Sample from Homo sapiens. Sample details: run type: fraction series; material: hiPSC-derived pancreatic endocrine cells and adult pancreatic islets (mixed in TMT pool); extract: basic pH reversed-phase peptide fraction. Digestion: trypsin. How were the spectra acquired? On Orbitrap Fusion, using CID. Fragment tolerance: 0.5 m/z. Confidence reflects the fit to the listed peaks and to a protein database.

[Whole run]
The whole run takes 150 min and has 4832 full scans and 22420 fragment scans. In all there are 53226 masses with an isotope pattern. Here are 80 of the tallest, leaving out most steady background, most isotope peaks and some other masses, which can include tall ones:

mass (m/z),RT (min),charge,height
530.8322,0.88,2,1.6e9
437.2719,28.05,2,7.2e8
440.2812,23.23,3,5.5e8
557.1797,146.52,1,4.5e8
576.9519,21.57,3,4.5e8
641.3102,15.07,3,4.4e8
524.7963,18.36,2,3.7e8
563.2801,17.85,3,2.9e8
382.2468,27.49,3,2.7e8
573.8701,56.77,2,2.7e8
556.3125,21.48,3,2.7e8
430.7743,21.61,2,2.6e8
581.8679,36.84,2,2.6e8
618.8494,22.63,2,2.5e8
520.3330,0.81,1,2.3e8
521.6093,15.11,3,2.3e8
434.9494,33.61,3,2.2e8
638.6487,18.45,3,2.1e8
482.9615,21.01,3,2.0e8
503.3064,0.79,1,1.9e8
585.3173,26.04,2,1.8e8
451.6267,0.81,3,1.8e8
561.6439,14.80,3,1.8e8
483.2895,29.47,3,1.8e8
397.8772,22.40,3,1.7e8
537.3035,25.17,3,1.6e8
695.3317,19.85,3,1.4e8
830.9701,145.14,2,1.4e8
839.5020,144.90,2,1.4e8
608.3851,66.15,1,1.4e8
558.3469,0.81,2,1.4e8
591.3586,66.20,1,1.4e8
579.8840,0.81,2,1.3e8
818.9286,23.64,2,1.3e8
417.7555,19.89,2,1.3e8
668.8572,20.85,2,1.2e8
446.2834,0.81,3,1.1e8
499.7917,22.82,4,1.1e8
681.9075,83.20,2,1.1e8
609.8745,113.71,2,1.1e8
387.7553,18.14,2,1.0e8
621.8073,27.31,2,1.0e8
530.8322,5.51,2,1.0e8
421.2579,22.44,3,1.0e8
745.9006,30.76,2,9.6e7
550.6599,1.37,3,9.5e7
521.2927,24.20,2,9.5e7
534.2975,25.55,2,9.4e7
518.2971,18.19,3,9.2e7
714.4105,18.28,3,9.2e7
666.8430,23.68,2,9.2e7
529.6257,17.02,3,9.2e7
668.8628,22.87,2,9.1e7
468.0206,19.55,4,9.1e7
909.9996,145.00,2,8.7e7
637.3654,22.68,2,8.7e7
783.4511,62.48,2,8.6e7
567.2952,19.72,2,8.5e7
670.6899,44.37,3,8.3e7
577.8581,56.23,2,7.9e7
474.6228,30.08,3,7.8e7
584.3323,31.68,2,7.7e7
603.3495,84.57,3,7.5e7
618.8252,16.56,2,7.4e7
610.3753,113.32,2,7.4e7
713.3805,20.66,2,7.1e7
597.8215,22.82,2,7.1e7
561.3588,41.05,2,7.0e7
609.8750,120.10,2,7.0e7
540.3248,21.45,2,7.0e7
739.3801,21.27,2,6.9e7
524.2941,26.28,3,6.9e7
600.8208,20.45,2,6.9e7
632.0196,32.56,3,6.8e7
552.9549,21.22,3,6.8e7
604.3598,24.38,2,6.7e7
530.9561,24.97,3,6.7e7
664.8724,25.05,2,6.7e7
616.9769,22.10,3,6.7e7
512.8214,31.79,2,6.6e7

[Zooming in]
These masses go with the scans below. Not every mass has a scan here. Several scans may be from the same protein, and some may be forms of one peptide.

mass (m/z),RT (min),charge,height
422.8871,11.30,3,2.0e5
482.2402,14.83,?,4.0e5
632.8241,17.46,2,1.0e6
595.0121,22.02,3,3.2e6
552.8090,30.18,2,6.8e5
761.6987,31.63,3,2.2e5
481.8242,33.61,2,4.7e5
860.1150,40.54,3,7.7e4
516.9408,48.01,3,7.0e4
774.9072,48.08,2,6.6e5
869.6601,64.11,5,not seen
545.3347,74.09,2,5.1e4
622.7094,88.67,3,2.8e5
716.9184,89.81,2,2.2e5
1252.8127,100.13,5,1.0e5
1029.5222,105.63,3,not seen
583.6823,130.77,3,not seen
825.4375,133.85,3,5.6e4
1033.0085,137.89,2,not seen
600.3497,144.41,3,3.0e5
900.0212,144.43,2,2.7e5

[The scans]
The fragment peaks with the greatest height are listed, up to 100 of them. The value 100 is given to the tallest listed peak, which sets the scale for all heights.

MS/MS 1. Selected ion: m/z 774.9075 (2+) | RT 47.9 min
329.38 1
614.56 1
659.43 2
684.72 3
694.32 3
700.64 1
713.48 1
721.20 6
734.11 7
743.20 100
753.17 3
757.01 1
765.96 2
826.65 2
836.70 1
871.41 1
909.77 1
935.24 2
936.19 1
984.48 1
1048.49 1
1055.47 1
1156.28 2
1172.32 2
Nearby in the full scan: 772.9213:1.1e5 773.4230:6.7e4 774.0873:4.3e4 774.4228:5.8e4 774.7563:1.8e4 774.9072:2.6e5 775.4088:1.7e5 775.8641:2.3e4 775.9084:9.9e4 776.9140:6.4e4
Assignment: (+229.16)-M(+15.99)GC(+57.02)EIVIATPGR
Confidence in the match: 0.90
Identified fragments: nothing assigned

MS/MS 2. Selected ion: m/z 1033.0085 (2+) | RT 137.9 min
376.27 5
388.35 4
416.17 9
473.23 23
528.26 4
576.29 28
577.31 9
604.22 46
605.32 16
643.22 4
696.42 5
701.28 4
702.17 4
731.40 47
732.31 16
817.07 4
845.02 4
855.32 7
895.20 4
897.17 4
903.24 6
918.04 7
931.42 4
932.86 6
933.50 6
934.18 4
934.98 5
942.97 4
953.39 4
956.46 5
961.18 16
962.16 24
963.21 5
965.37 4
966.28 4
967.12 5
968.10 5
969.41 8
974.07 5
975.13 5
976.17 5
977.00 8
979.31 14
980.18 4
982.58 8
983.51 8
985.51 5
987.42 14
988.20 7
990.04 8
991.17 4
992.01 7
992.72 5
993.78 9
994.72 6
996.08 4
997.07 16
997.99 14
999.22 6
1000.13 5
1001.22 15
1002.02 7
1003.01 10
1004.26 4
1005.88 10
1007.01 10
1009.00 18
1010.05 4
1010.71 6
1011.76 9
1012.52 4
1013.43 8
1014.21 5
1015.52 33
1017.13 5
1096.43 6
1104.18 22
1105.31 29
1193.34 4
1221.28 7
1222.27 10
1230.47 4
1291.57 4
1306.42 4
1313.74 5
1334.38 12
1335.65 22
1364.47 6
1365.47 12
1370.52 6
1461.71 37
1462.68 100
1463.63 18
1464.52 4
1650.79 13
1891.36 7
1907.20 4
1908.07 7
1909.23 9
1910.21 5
Assignment: (+229.16)-GEGMPPYPYLPGIC(+57.02)ER
Confidence in the match: 0.99
Identified fragments: a(2) = 388.35, b(2) = 416.17, b(3) = 473.23, a(4) = 576.29, b(4) = 604.22, b(4) isotope = 605.32, b(5) = 701.28, y(6) or y(12)++ = 731.40, a(7) = 933.50, b(7) = 961.18, b(10) = 1334.38, y(11) = 1364.47, y(12) = 1461.71

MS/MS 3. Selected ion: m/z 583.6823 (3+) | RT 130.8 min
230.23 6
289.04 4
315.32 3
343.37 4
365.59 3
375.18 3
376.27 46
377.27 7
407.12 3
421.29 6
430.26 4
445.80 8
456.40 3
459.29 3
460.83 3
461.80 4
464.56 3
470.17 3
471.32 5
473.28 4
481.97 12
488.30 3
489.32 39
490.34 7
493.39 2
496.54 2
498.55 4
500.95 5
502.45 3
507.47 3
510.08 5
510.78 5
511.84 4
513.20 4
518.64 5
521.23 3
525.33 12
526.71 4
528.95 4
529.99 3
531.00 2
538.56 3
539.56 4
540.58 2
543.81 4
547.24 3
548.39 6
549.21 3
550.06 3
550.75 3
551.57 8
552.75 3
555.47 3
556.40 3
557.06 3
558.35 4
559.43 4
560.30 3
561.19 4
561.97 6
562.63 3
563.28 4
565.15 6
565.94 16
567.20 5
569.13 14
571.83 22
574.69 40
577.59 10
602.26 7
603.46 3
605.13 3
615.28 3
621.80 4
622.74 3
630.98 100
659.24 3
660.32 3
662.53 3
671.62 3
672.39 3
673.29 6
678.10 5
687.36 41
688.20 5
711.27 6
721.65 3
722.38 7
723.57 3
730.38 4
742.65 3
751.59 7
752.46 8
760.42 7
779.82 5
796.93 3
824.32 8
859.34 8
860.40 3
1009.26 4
Assignment: (+229.16)-LGTTASVC(+57.02)QLLK(+229.16)
Confidence in the match: 0.99
Identified fragments: y(1) = 376.27, y(1) isotope = 377.27, y(5)++ = 445.80, y(2) = 489.32, y(2) isotope = 490.34, y(8)++ or b(9)++ = 574.69, prec-H2O+++ = 577.59, b(10)++ = 630.98, b(5) = 673.29, b(11)++ = 687.36, y(4) = 730.38, b(6) = 760.42, b(7) = 859.34, b(7) isotope = 860.40

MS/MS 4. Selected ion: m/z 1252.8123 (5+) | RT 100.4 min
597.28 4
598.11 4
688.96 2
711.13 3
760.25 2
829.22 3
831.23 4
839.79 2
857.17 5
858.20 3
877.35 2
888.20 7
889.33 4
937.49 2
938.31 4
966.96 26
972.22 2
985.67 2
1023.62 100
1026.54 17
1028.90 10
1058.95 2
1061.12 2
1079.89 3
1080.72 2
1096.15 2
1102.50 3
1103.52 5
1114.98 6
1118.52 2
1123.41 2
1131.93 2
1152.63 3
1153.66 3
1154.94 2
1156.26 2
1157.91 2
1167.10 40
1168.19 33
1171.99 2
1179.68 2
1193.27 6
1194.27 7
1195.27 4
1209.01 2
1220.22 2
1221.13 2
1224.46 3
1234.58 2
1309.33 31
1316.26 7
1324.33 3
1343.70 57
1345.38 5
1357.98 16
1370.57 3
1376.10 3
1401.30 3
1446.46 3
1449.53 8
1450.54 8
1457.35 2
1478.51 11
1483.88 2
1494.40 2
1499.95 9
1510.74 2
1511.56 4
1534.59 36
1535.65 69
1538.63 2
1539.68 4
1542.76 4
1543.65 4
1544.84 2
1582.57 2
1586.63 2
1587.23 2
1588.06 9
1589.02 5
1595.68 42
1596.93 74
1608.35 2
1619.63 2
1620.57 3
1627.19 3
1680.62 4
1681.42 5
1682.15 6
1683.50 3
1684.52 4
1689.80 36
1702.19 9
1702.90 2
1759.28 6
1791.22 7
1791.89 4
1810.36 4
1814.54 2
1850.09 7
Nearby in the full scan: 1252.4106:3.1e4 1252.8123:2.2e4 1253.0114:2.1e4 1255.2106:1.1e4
Assignment: unidentified

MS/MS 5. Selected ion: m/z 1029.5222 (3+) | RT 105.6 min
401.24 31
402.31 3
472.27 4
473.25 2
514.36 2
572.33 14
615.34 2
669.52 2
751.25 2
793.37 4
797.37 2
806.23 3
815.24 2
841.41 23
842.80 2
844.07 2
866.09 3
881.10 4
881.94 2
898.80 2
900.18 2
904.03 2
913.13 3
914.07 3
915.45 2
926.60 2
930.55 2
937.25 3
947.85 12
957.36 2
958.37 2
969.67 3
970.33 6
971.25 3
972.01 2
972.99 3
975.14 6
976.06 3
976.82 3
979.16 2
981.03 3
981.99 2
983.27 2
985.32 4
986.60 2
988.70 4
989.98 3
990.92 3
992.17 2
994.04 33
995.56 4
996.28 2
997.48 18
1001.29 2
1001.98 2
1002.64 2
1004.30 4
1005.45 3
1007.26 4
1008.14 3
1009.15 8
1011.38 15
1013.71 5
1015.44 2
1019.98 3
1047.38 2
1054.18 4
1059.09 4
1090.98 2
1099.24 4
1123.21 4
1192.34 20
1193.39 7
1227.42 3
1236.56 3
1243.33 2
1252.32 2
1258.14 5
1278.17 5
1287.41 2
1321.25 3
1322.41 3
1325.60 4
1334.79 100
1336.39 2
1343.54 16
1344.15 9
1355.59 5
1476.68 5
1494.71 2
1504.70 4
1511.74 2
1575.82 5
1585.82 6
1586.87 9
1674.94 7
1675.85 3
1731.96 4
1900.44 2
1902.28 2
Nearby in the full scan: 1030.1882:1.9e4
Assignment: (+229.16)-SSPAPPDLPTPGSAAGVQQEEPETIPER
Confidence in the match: 0.99
Identified fragments: y(3) = 401.24, y(3) isotope = 402.31, y(4) = 514.36, b(4) = 572.33, y(5) = 615.34, y(7) = 841.41, b(18)++ = 930.55, y(18)++ = 947.85, b(19)++ = 994.04, b(20)++ = 1059.09, b(23)++ = 1236.56, y(24)++ = 1258.14, b(25)-H2O++ = 1334.79, b(25)++ = 1343.54, y(11) = 1355.59, y(13)-NH3 = 1494.71, b(14) = 1504.70, y(13) = 1511.74, b(15) = 1575.82, b(17) = 1731.96

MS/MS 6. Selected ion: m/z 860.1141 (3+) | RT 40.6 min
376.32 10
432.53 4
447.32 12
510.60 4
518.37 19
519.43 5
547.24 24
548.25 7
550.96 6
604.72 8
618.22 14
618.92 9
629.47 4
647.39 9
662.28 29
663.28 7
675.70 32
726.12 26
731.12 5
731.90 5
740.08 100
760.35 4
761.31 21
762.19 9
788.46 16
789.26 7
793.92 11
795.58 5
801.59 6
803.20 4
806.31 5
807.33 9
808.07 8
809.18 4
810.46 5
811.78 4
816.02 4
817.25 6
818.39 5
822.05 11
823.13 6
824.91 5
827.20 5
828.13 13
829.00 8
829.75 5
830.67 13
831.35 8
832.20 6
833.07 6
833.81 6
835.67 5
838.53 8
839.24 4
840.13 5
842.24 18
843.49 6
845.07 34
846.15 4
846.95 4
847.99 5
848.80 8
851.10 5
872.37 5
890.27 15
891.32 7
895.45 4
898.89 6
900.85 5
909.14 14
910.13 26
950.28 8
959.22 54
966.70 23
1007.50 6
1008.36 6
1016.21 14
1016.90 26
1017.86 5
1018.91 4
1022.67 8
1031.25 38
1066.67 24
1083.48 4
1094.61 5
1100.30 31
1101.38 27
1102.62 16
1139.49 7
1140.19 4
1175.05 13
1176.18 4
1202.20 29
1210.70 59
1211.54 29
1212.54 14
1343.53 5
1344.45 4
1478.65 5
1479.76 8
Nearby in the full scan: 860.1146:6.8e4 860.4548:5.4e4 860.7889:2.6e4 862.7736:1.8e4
Assignment: (+229.16)-AMDDK(+229.16)SENEPIENEAAK(+229.16)
Confidence in the match: 0.99
Identified fragments: y(1) = 376.32, y(2) = 447.32, y(3) = 518.37, y(3) isotope = 519.43, b(3) = 547.24, b(3) isotope = 548.25, y(8)++ = 550.96, b(7)++ = 618.22, y(4) = 647.39, b(4) = 662.28, b(4) isotope = 663.28, b(8)++ = 675.70, b(9)++ = 740.08, y(5) = 761.31, y(5) isotope = 762.19, b(10)++ = 788.46, b(11)++ = 845.07, y(6)-H2O = 872.37, y(6) = 890.27, y(6) isotope = 891.32, y(13)++ = 959.22, b(13)++ = 966.70, y(14)++ = 1016.90, b(14)++ = 1031.25, b(15)++ = 1066.67, y(8) = 1100.30, y(8) isotope = 1101.38, y(16)++ = 1139.49, y(10) = 1343.53, y(10) isotope = 1344.45, b(9) = 1478.65

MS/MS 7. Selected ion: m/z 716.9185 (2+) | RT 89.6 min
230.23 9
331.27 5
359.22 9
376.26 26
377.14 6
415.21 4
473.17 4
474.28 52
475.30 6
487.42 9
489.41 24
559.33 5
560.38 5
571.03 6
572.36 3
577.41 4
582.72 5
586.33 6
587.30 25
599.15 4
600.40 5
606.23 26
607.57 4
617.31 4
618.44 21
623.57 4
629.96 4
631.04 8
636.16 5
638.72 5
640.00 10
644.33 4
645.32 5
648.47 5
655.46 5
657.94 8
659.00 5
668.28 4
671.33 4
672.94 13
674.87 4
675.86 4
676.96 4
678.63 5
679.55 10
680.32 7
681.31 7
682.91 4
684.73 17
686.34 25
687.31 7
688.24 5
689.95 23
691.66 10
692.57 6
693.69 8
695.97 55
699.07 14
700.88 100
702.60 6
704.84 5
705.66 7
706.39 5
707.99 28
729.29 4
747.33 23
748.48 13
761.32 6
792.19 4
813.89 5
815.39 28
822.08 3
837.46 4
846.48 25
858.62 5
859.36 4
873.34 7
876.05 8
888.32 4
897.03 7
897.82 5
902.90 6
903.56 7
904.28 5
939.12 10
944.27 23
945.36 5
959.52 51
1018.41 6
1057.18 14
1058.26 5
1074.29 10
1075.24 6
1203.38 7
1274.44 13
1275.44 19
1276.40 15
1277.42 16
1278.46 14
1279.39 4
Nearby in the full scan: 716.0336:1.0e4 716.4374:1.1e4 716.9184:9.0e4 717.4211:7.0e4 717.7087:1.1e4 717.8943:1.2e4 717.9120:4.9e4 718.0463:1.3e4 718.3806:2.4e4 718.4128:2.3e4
Assignment: (+229.16)-EDLVEEIK(+229.16)
Confidence in the match: 0.99
Identified fragments: a(1) = 331.27, b(1) = 359.22, y(1) = 376.26, y(1) isotope = 377.14, b(2) = 474.28, b(2) isotope = 475.30, y(2) = 489.41, a(3) = 559.33, b(3) = 587.30, y(3)-H2O = 600.40, y(3) = 618.44, b(4)-H2O = 668.28, b(4) = 686.34, b(4) isotope = 687.31, prec-H2O++ = 707.99, y(4) = 747.33, y(4) isotope = 748.48, b(5) = 815.39, y(5) = 846.48, b(6) = 944.27, b(6) isotope = 945.36, y(6) = 959.52

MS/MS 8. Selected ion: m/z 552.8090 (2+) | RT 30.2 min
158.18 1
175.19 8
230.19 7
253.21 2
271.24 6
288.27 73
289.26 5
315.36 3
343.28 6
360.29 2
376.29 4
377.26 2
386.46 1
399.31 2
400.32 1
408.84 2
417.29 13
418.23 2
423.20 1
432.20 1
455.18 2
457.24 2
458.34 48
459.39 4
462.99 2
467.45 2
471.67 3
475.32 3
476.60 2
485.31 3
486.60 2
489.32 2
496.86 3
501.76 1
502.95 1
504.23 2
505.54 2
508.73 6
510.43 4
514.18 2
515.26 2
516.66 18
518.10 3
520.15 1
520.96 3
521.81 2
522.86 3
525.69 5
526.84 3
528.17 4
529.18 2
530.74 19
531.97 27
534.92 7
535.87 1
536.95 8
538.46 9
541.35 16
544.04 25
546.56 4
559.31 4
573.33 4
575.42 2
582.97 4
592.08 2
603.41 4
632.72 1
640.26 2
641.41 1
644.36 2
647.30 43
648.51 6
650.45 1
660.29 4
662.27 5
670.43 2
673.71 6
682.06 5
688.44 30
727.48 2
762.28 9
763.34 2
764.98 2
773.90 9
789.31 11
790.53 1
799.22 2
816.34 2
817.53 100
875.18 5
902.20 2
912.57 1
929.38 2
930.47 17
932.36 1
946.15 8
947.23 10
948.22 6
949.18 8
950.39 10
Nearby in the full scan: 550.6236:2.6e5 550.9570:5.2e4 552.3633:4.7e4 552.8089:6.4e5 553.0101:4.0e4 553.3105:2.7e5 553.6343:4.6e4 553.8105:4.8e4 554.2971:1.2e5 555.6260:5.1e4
Assignment: (+229.16)-LDTEELR
Confidence in the match: 0.99
Identified fragments: y(1) = 175.19, y(2)-NH3 = 271.24, y(2) = 288.27, a(1) = 315.36, b(1) = 343.28, y(3) = 417.29, y(3) isotope = 418.23, b(2) = 458.34, b(2) isotope = 459.39, b(3)-H2O = 541.35, prec-H2O++ = 544.04, b(3) = 559.31, y(5) = 647.30, b(4)-H2O = 670.43, b(4) = 688.44, y(6) = 762.28, y(6) isotope = 763.34, b(5) = 817.53, b(6) = 930.47

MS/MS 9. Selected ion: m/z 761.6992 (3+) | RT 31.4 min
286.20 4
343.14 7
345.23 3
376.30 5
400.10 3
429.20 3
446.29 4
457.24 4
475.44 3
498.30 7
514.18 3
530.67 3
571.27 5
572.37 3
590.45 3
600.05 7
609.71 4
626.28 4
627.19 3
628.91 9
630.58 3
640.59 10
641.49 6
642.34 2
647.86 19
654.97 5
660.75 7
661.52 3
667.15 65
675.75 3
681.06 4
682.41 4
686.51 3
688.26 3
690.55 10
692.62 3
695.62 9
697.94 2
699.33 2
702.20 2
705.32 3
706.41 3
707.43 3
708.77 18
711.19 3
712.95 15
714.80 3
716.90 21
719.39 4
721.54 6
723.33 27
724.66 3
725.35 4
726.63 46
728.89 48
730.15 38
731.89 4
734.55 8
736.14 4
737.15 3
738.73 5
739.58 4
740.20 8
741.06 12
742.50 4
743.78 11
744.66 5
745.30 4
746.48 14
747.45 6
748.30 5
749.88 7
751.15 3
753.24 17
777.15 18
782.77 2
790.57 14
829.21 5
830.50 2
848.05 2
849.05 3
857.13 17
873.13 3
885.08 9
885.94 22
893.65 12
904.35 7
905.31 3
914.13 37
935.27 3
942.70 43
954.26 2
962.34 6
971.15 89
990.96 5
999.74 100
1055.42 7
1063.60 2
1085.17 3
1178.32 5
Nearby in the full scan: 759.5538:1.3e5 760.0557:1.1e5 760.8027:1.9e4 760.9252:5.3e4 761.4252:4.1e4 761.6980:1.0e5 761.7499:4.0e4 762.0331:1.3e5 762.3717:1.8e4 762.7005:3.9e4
Assignment: (+42.01)-GWGGGGGC(+57.02)TPRPPIHQQPPER
Confidence in the match: 0.99
Identified fragments: b(3) = 343.14, b(4) = 400.10, b(5) = 457.24, y(4) = 498.30, b(6) = 514.18, b(7) = 571.27, y(5) = 626.28, y(17)+++ = 628.91, b(13)++ = 640.59, y(18)+++ = 647.86, y(19)+++ = 667.15, y(12)++ = 726.63, y(20)+++ = 728.89, y(13)++ = 777.15, y(14)++ = 857.13, y(15)++ = 885.94, b(17)++ = 893.65, y(16)++ = 914.13, y(17)++ = 942.70, y(18)++ = 971.15, y(19)++ = 999.74

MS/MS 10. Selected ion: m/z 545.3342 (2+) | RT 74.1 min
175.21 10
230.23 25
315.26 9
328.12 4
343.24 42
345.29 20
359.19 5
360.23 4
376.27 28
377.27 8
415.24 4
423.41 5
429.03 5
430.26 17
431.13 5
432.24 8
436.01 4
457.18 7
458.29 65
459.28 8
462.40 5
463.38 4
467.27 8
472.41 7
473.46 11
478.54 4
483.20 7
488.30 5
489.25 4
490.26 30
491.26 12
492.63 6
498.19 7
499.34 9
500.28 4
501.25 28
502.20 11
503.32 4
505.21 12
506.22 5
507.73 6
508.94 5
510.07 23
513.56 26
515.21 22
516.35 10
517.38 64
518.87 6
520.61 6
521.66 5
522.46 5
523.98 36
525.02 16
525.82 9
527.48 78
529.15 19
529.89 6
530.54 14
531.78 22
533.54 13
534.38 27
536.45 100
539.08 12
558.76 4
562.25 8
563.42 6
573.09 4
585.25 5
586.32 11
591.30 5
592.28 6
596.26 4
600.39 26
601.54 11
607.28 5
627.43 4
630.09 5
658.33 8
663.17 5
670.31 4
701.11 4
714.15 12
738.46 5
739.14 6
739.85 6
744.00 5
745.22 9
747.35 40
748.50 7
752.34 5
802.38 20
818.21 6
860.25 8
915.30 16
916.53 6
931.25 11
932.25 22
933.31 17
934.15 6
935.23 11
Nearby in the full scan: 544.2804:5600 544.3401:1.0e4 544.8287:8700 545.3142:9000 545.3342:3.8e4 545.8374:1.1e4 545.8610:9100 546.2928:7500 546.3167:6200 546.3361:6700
Assignment: (+229.16)-LFPASGLR
Confidence in the match: 0.99
Identified fragments: a(1) = 315.26, y(3)-NH3 = 328.12, b(1) = 343.24, y(3) = 345.29, y(4)-NH3 = 415.24, y(4) = 432.24, b(2) = 490.26, b(2) isotope = 491.26, prec-H2O++ = 536.45, y(6) = 600.39, y(6) isotope = 601.54, b(4) = 658.33, y(7) = 747.35, y(7) isotope = 748.50, b(6) = 802.38

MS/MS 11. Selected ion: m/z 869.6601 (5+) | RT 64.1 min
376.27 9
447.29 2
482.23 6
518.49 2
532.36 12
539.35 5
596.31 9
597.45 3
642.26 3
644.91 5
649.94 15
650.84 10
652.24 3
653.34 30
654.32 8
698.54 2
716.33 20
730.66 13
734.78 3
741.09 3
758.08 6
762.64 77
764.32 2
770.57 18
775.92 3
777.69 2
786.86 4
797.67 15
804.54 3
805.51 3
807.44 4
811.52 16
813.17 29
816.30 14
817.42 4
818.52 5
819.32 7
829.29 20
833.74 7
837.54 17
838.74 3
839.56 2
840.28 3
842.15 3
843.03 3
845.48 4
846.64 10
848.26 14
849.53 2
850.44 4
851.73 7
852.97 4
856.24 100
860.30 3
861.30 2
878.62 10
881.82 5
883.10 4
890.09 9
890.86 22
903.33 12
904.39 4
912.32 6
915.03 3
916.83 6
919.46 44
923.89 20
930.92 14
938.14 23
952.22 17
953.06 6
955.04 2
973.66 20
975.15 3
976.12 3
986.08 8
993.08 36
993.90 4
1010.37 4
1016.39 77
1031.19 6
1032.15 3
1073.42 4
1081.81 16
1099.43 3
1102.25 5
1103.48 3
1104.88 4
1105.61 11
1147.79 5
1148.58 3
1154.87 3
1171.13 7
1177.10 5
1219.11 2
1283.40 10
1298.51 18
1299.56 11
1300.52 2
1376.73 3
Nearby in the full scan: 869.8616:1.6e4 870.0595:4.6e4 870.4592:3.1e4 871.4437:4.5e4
Assignment: (+229.16)-RPLEQQQPHHIPTSAPVYQQPQQQPVAQSYGGYK(+229.16)
Confidence in the match: 0.99
Identified fragments: y(1) = 376.27, y(2) = 539.35, y(3) or b(3) = 596.31, y(10)++ = 649.94, y(4) = 653.34, y(4) isotope = 654.32, b(17)+++ = 716.33, b(18)+++ = 770.57, b(11)++ = 797.67, b(19)+++ = 813.17, y(5) = 816.30, y(5) isotope = 817.42, b(20)+++ = 856.24, y(6) = 903.33, y(6) isotope = 904.39, b(22)+++ or b(14)-H2O++ = 930.92, b(23)+++ = 973.66, b(24)+++ = 1016.39, b(26)+++ = 1081.81, b(19)++ = 1219.11, b(20)++ = 1283.40, y(10) = 1298.51, y(10) isotope = 1299.56

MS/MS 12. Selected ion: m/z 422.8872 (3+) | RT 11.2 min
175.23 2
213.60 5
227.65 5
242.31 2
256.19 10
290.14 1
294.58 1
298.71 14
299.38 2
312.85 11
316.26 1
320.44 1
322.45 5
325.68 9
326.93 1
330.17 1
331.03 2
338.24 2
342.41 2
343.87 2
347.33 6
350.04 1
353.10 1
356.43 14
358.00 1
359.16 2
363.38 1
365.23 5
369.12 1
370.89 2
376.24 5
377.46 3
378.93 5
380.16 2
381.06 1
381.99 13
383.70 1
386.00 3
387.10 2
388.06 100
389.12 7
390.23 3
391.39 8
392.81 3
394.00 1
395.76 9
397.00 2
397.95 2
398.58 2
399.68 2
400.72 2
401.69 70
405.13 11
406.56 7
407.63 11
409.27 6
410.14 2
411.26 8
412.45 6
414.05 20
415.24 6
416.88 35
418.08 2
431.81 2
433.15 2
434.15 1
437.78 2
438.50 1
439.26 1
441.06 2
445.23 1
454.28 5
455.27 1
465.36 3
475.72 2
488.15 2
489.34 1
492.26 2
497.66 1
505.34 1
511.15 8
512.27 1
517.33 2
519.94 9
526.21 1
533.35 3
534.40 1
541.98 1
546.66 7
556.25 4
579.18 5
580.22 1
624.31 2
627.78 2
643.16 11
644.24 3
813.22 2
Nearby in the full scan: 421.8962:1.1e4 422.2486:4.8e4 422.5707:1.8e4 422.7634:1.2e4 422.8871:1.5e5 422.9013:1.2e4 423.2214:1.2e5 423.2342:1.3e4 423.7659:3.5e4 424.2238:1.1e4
Assignment: (+229.16)-SHGLSM(+15.99)AYR
Confidence in the match: 0.99
Identified fragments: b(3)++ = 256.19, b(4)++ = 312.85, y(2) = 338.24, b(5)++ = 356.43, y(7)++ = 407.63, y(3) = 409.27, y(3) isotope = 410.14, prec-H2O+++ = 416.88, b(2) = 454.28, b(2) isotope = 455.27, b(7)++ = 465.36, b(3) = 511.15, b(3) isotope = 512.27, b(8)++ = 546.66, y(4) = 556.25, b(4) = 624.31, y(5) = 643.16, y(5) isotope = 644.24

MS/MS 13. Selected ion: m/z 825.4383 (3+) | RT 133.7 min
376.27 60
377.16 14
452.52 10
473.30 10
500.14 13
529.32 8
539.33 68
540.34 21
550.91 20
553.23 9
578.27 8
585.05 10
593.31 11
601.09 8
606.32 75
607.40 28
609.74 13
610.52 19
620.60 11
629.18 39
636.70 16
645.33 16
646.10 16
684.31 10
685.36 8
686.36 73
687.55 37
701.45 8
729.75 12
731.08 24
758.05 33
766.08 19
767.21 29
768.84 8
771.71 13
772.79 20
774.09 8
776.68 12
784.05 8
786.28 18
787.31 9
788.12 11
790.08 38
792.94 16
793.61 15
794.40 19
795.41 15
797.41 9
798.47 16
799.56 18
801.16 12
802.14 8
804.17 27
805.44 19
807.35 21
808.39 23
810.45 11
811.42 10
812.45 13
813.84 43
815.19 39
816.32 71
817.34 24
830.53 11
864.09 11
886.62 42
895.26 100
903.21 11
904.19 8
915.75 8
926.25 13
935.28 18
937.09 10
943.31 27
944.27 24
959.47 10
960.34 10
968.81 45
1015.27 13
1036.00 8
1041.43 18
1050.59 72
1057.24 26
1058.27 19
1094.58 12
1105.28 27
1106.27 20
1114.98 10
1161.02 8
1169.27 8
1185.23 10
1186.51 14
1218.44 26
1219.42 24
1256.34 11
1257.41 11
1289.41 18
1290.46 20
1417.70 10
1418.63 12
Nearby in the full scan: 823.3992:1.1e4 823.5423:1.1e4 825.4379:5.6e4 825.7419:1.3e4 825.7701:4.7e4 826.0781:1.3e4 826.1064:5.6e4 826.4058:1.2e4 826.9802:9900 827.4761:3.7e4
Assignment: (+229.16)-YNVPISSDIAQNQEFYK(+229.16)
Confidence in the match: 0.99
Identified fragments: y(1) = 376.27, y(1) isotope = 377.16, y(6)++ = 529.32, y(2) = 539.33, y(2) isotope = 540.34, b(8)++ = 553.23, a(3) = 578.27, b(3) = 606.32, b(3) isotope = 607.40, b(9)++ = 609.74, y(8)++ = 629.18, b(10)++ = 645.33, y(3) = 686.36, y(3) isotope = 687.55, y(11)++ = 786.28, y(4) = 815.19, b(5) = 816.32, b(5) isotope = 817.34, y(13)++ = 886.62, b(14)++ = 895.26, b(6) = 903.21, y(5) = 943.31, b(15)++ = 968.81, y(6) = 1057.24, y(6) isotope = 1058.27, b(8) = 1105.28, b(8) isotope = 1106.27, b(9) = 1218.44, b(9) isotope = 1219.42, y(8) = 1256.34, b(10) = 1289.41, b(11) = 1417.70

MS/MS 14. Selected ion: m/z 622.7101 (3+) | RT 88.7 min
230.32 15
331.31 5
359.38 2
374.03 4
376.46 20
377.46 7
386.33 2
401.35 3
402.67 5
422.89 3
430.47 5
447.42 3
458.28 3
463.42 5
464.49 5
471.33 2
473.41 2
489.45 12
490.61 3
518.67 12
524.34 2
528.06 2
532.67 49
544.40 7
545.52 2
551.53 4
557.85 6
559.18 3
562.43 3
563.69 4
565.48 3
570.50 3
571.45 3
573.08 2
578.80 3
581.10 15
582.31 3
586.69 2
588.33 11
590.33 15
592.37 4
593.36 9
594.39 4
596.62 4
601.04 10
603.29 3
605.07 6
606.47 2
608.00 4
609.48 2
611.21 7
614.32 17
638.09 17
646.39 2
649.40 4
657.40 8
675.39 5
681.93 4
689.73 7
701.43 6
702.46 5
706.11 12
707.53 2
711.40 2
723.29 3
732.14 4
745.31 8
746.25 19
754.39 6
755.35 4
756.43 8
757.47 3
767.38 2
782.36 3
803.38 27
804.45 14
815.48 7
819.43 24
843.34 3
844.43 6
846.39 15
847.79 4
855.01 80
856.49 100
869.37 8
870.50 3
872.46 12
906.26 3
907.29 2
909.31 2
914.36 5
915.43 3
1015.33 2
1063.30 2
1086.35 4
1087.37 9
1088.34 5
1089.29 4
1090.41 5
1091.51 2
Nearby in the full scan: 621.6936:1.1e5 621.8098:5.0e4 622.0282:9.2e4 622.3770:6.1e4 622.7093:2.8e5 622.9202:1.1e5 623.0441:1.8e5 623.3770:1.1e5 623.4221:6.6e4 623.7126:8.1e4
Assignment: (+229.16)-FSEIK(+229.16)PGC(+57.02)LK(+229.16)
Confidence in the match: 0.99
Identified fragments: y(1) = 376.46, y(1) isotope = 377.46, y(2)-H2O = 471.33, y(2) = 489.45, y(2) isotope = 490.61, b(5)++ = 532.67, y(6)++ or b(6)++ = 581.10, b(3) = 593.36, b(3) isotope = 594.39, y(3) = 649.40, b(9)++ = 746.25, y(5) = 803.38, y(5) isotope = 804.45

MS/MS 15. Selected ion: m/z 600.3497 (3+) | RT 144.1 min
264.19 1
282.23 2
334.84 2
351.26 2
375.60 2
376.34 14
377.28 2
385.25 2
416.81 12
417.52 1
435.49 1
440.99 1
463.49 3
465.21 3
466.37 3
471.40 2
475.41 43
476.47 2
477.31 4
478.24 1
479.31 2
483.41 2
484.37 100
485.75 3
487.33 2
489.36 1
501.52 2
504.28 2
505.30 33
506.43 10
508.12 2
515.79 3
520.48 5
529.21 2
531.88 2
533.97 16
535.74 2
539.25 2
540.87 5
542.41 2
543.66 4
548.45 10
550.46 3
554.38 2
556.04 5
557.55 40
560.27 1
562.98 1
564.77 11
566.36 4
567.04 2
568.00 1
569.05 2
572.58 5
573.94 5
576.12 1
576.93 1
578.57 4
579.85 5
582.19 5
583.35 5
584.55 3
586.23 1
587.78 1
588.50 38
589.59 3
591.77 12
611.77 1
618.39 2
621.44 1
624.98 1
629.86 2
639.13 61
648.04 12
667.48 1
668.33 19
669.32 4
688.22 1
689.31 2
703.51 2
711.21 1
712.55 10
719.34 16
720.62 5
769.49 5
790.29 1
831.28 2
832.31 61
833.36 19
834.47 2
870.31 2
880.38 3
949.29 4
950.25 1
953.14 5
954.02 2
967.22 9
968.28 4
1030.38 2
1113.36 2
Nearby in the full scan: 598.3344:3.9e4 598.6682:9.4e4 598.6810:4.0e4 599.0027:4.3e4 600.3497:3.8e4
Assignment: (+229.16)-LAASFIPTTYEK(+229.16)
Confidence in the match: 0.99
Identified fragments: y(1) = 376.34, y(1) isotope = 377.28, b(6)++ = 416.81, b(7)++ = 465.21, y(6)++ = 484.37, y(2)-H2O = 487.33, y(2) = 505.30, y(2) isotope = 506.43, b(8)++ = 515.79, y(7)++ = 540.87, b(9)-H2O++ = 557.55, b(9)++ = 566.36, b(10)-H2O++ = 639.13, b(10)++ = 648.04, y(3) = 668.33, y(3) isotope = 669.32, b(11)++ = 712.55, b(5) = 719.34, y(4) = 769.49, b(6) = 832.31, b(6) isotope = 833.36, y(5) = 870.31

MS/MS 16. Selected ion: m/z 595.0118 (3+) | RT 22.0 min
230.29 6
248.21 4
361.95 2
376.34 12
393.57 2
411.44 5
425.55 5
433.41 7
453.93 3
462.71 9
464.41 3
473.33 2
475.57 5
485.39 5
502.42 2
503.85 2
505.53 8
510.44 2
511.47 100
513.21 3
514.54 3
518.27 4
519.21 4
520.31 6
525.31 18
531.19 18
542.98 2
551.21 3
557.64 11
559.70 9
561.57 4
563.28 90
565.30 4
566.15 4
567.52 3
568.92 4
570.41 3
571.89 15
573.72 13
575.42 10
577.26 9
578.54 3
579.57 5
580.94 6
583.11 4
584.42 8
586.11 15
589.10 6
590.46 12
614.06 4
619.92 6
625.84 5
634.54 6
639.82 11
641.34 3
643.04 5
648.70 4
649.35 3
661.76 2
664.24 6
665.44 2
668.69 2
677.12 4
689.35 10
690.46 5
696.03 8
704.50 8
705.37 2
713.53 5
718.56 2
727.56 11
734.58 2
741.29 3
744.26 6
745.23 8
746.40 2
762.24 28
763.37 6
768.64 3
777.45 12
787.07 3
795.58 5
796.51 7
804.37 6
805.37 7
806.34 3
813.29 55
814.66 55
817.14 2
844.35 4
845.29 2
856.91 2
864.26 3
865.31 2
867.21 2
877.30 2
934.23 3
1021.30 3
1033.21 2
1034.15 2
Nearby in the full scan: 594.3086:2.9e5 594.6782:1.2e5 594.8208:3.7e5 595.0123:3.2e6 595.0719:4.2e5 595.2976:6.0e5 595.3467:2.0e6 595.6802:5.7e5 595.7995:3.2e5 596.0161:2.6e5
Assignment: (+229.16)-YK(+229.16)VGDQEEK(+229.16)
Confidence in the match: 0.99
Identified fragments: y(1) = 376.34, y(2) = 505.53, b(5)++ = 511.47, b(6)++ = 575.42, y(3) = 634.54, b(7)++ = 639.82, y(4) = 762.24, y(4) isotope = 763.37

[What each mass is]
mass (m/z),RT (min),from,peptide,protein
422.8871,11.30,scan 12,(+229.16)-SHGLSM(+15.99)AYR,INTS6
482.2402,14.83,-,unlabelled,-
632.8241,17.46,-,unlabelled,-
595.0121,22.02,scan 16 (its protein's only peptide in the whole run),(+229.16)-YK(+229.16)VGDQEEK(+229.16),PRMT6 (rests on one peptide)
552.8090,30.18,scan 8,(+229.16)-LDTEELR,ZSCAN18
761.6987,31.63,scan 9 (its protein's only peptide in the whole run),(+42.01)-GWGGGGGC(+57.02)TPRPPIHQQPPER,MFSD10 (rests on one peptide)
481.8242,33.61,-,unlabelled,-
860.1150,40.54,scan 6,(+229.16)-AMDDK(+229.16)SENEPIENEAAK(+229.16),SUCLG2
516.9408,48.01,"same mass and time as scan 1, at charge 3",(+229.16)-M(+15.99)GC(+57.02)EIVIATPGR,DDX23
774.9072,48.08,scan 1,(+229.16)-M(+15.99)GC(+57.02)EIVIATPGR,DDX23
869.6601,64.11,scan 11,(+229.16)-RPLEQQQPHHIPTSAPVYQQPQQQPVAQSYGGYK(+229.16),LASP1
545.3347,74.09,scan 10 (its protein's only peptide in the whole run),(+229.16)-LFPASGLR,MPV17L2 (rests on one peptide)
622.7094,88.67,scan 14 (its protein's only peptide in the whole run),(+229.16)-FSEIK(+229.16)PGC(+57.02)LK(+229.16),N4BP2 (rests on one peptide)
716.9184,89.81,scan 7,(+229.16)-EDLVEEIK(+229.16),HARS1
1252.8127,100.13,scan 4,unlabelled,-
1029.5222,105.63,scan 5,(+229.16)-SSPAPPDLPTPGSAAGVQQEEPETIPER,ZSCAN18
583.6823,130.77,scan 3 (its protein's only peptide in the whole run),(+229.16)-LGTTASVC(+57.02)QLLK(+229.16),EML2 (or a close relative) (rests on one peptide)
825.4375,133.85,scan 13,(+229.16)-YNVPISSDIAQNQEFYK(+229.16),FOXP1
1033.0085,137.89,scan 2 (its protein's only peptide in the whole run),(+229.16)-GEGMPPYPYLPGIC(+57.02)ER,ANAPC1 (rests on one peptide)
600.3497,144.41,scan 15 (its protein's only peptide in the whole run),(+229.16)-LAASFIPTTYEK(+229.16),SMPD3 (rests on one peptide)
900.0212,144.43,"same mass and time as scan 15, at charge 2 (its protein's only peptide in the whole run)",(+229.16)-LAASFIPTTYEK(+229.16),SMPD3 (rests on one peptide)

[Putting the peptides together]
- Scans 5 and 8: 2 peptides of Zinc finger and SCAN domain-containing protein 18 (ZSCAN18, Q8TBC5). These scans cover residues 13-40 and 261-267 of its 510 residues.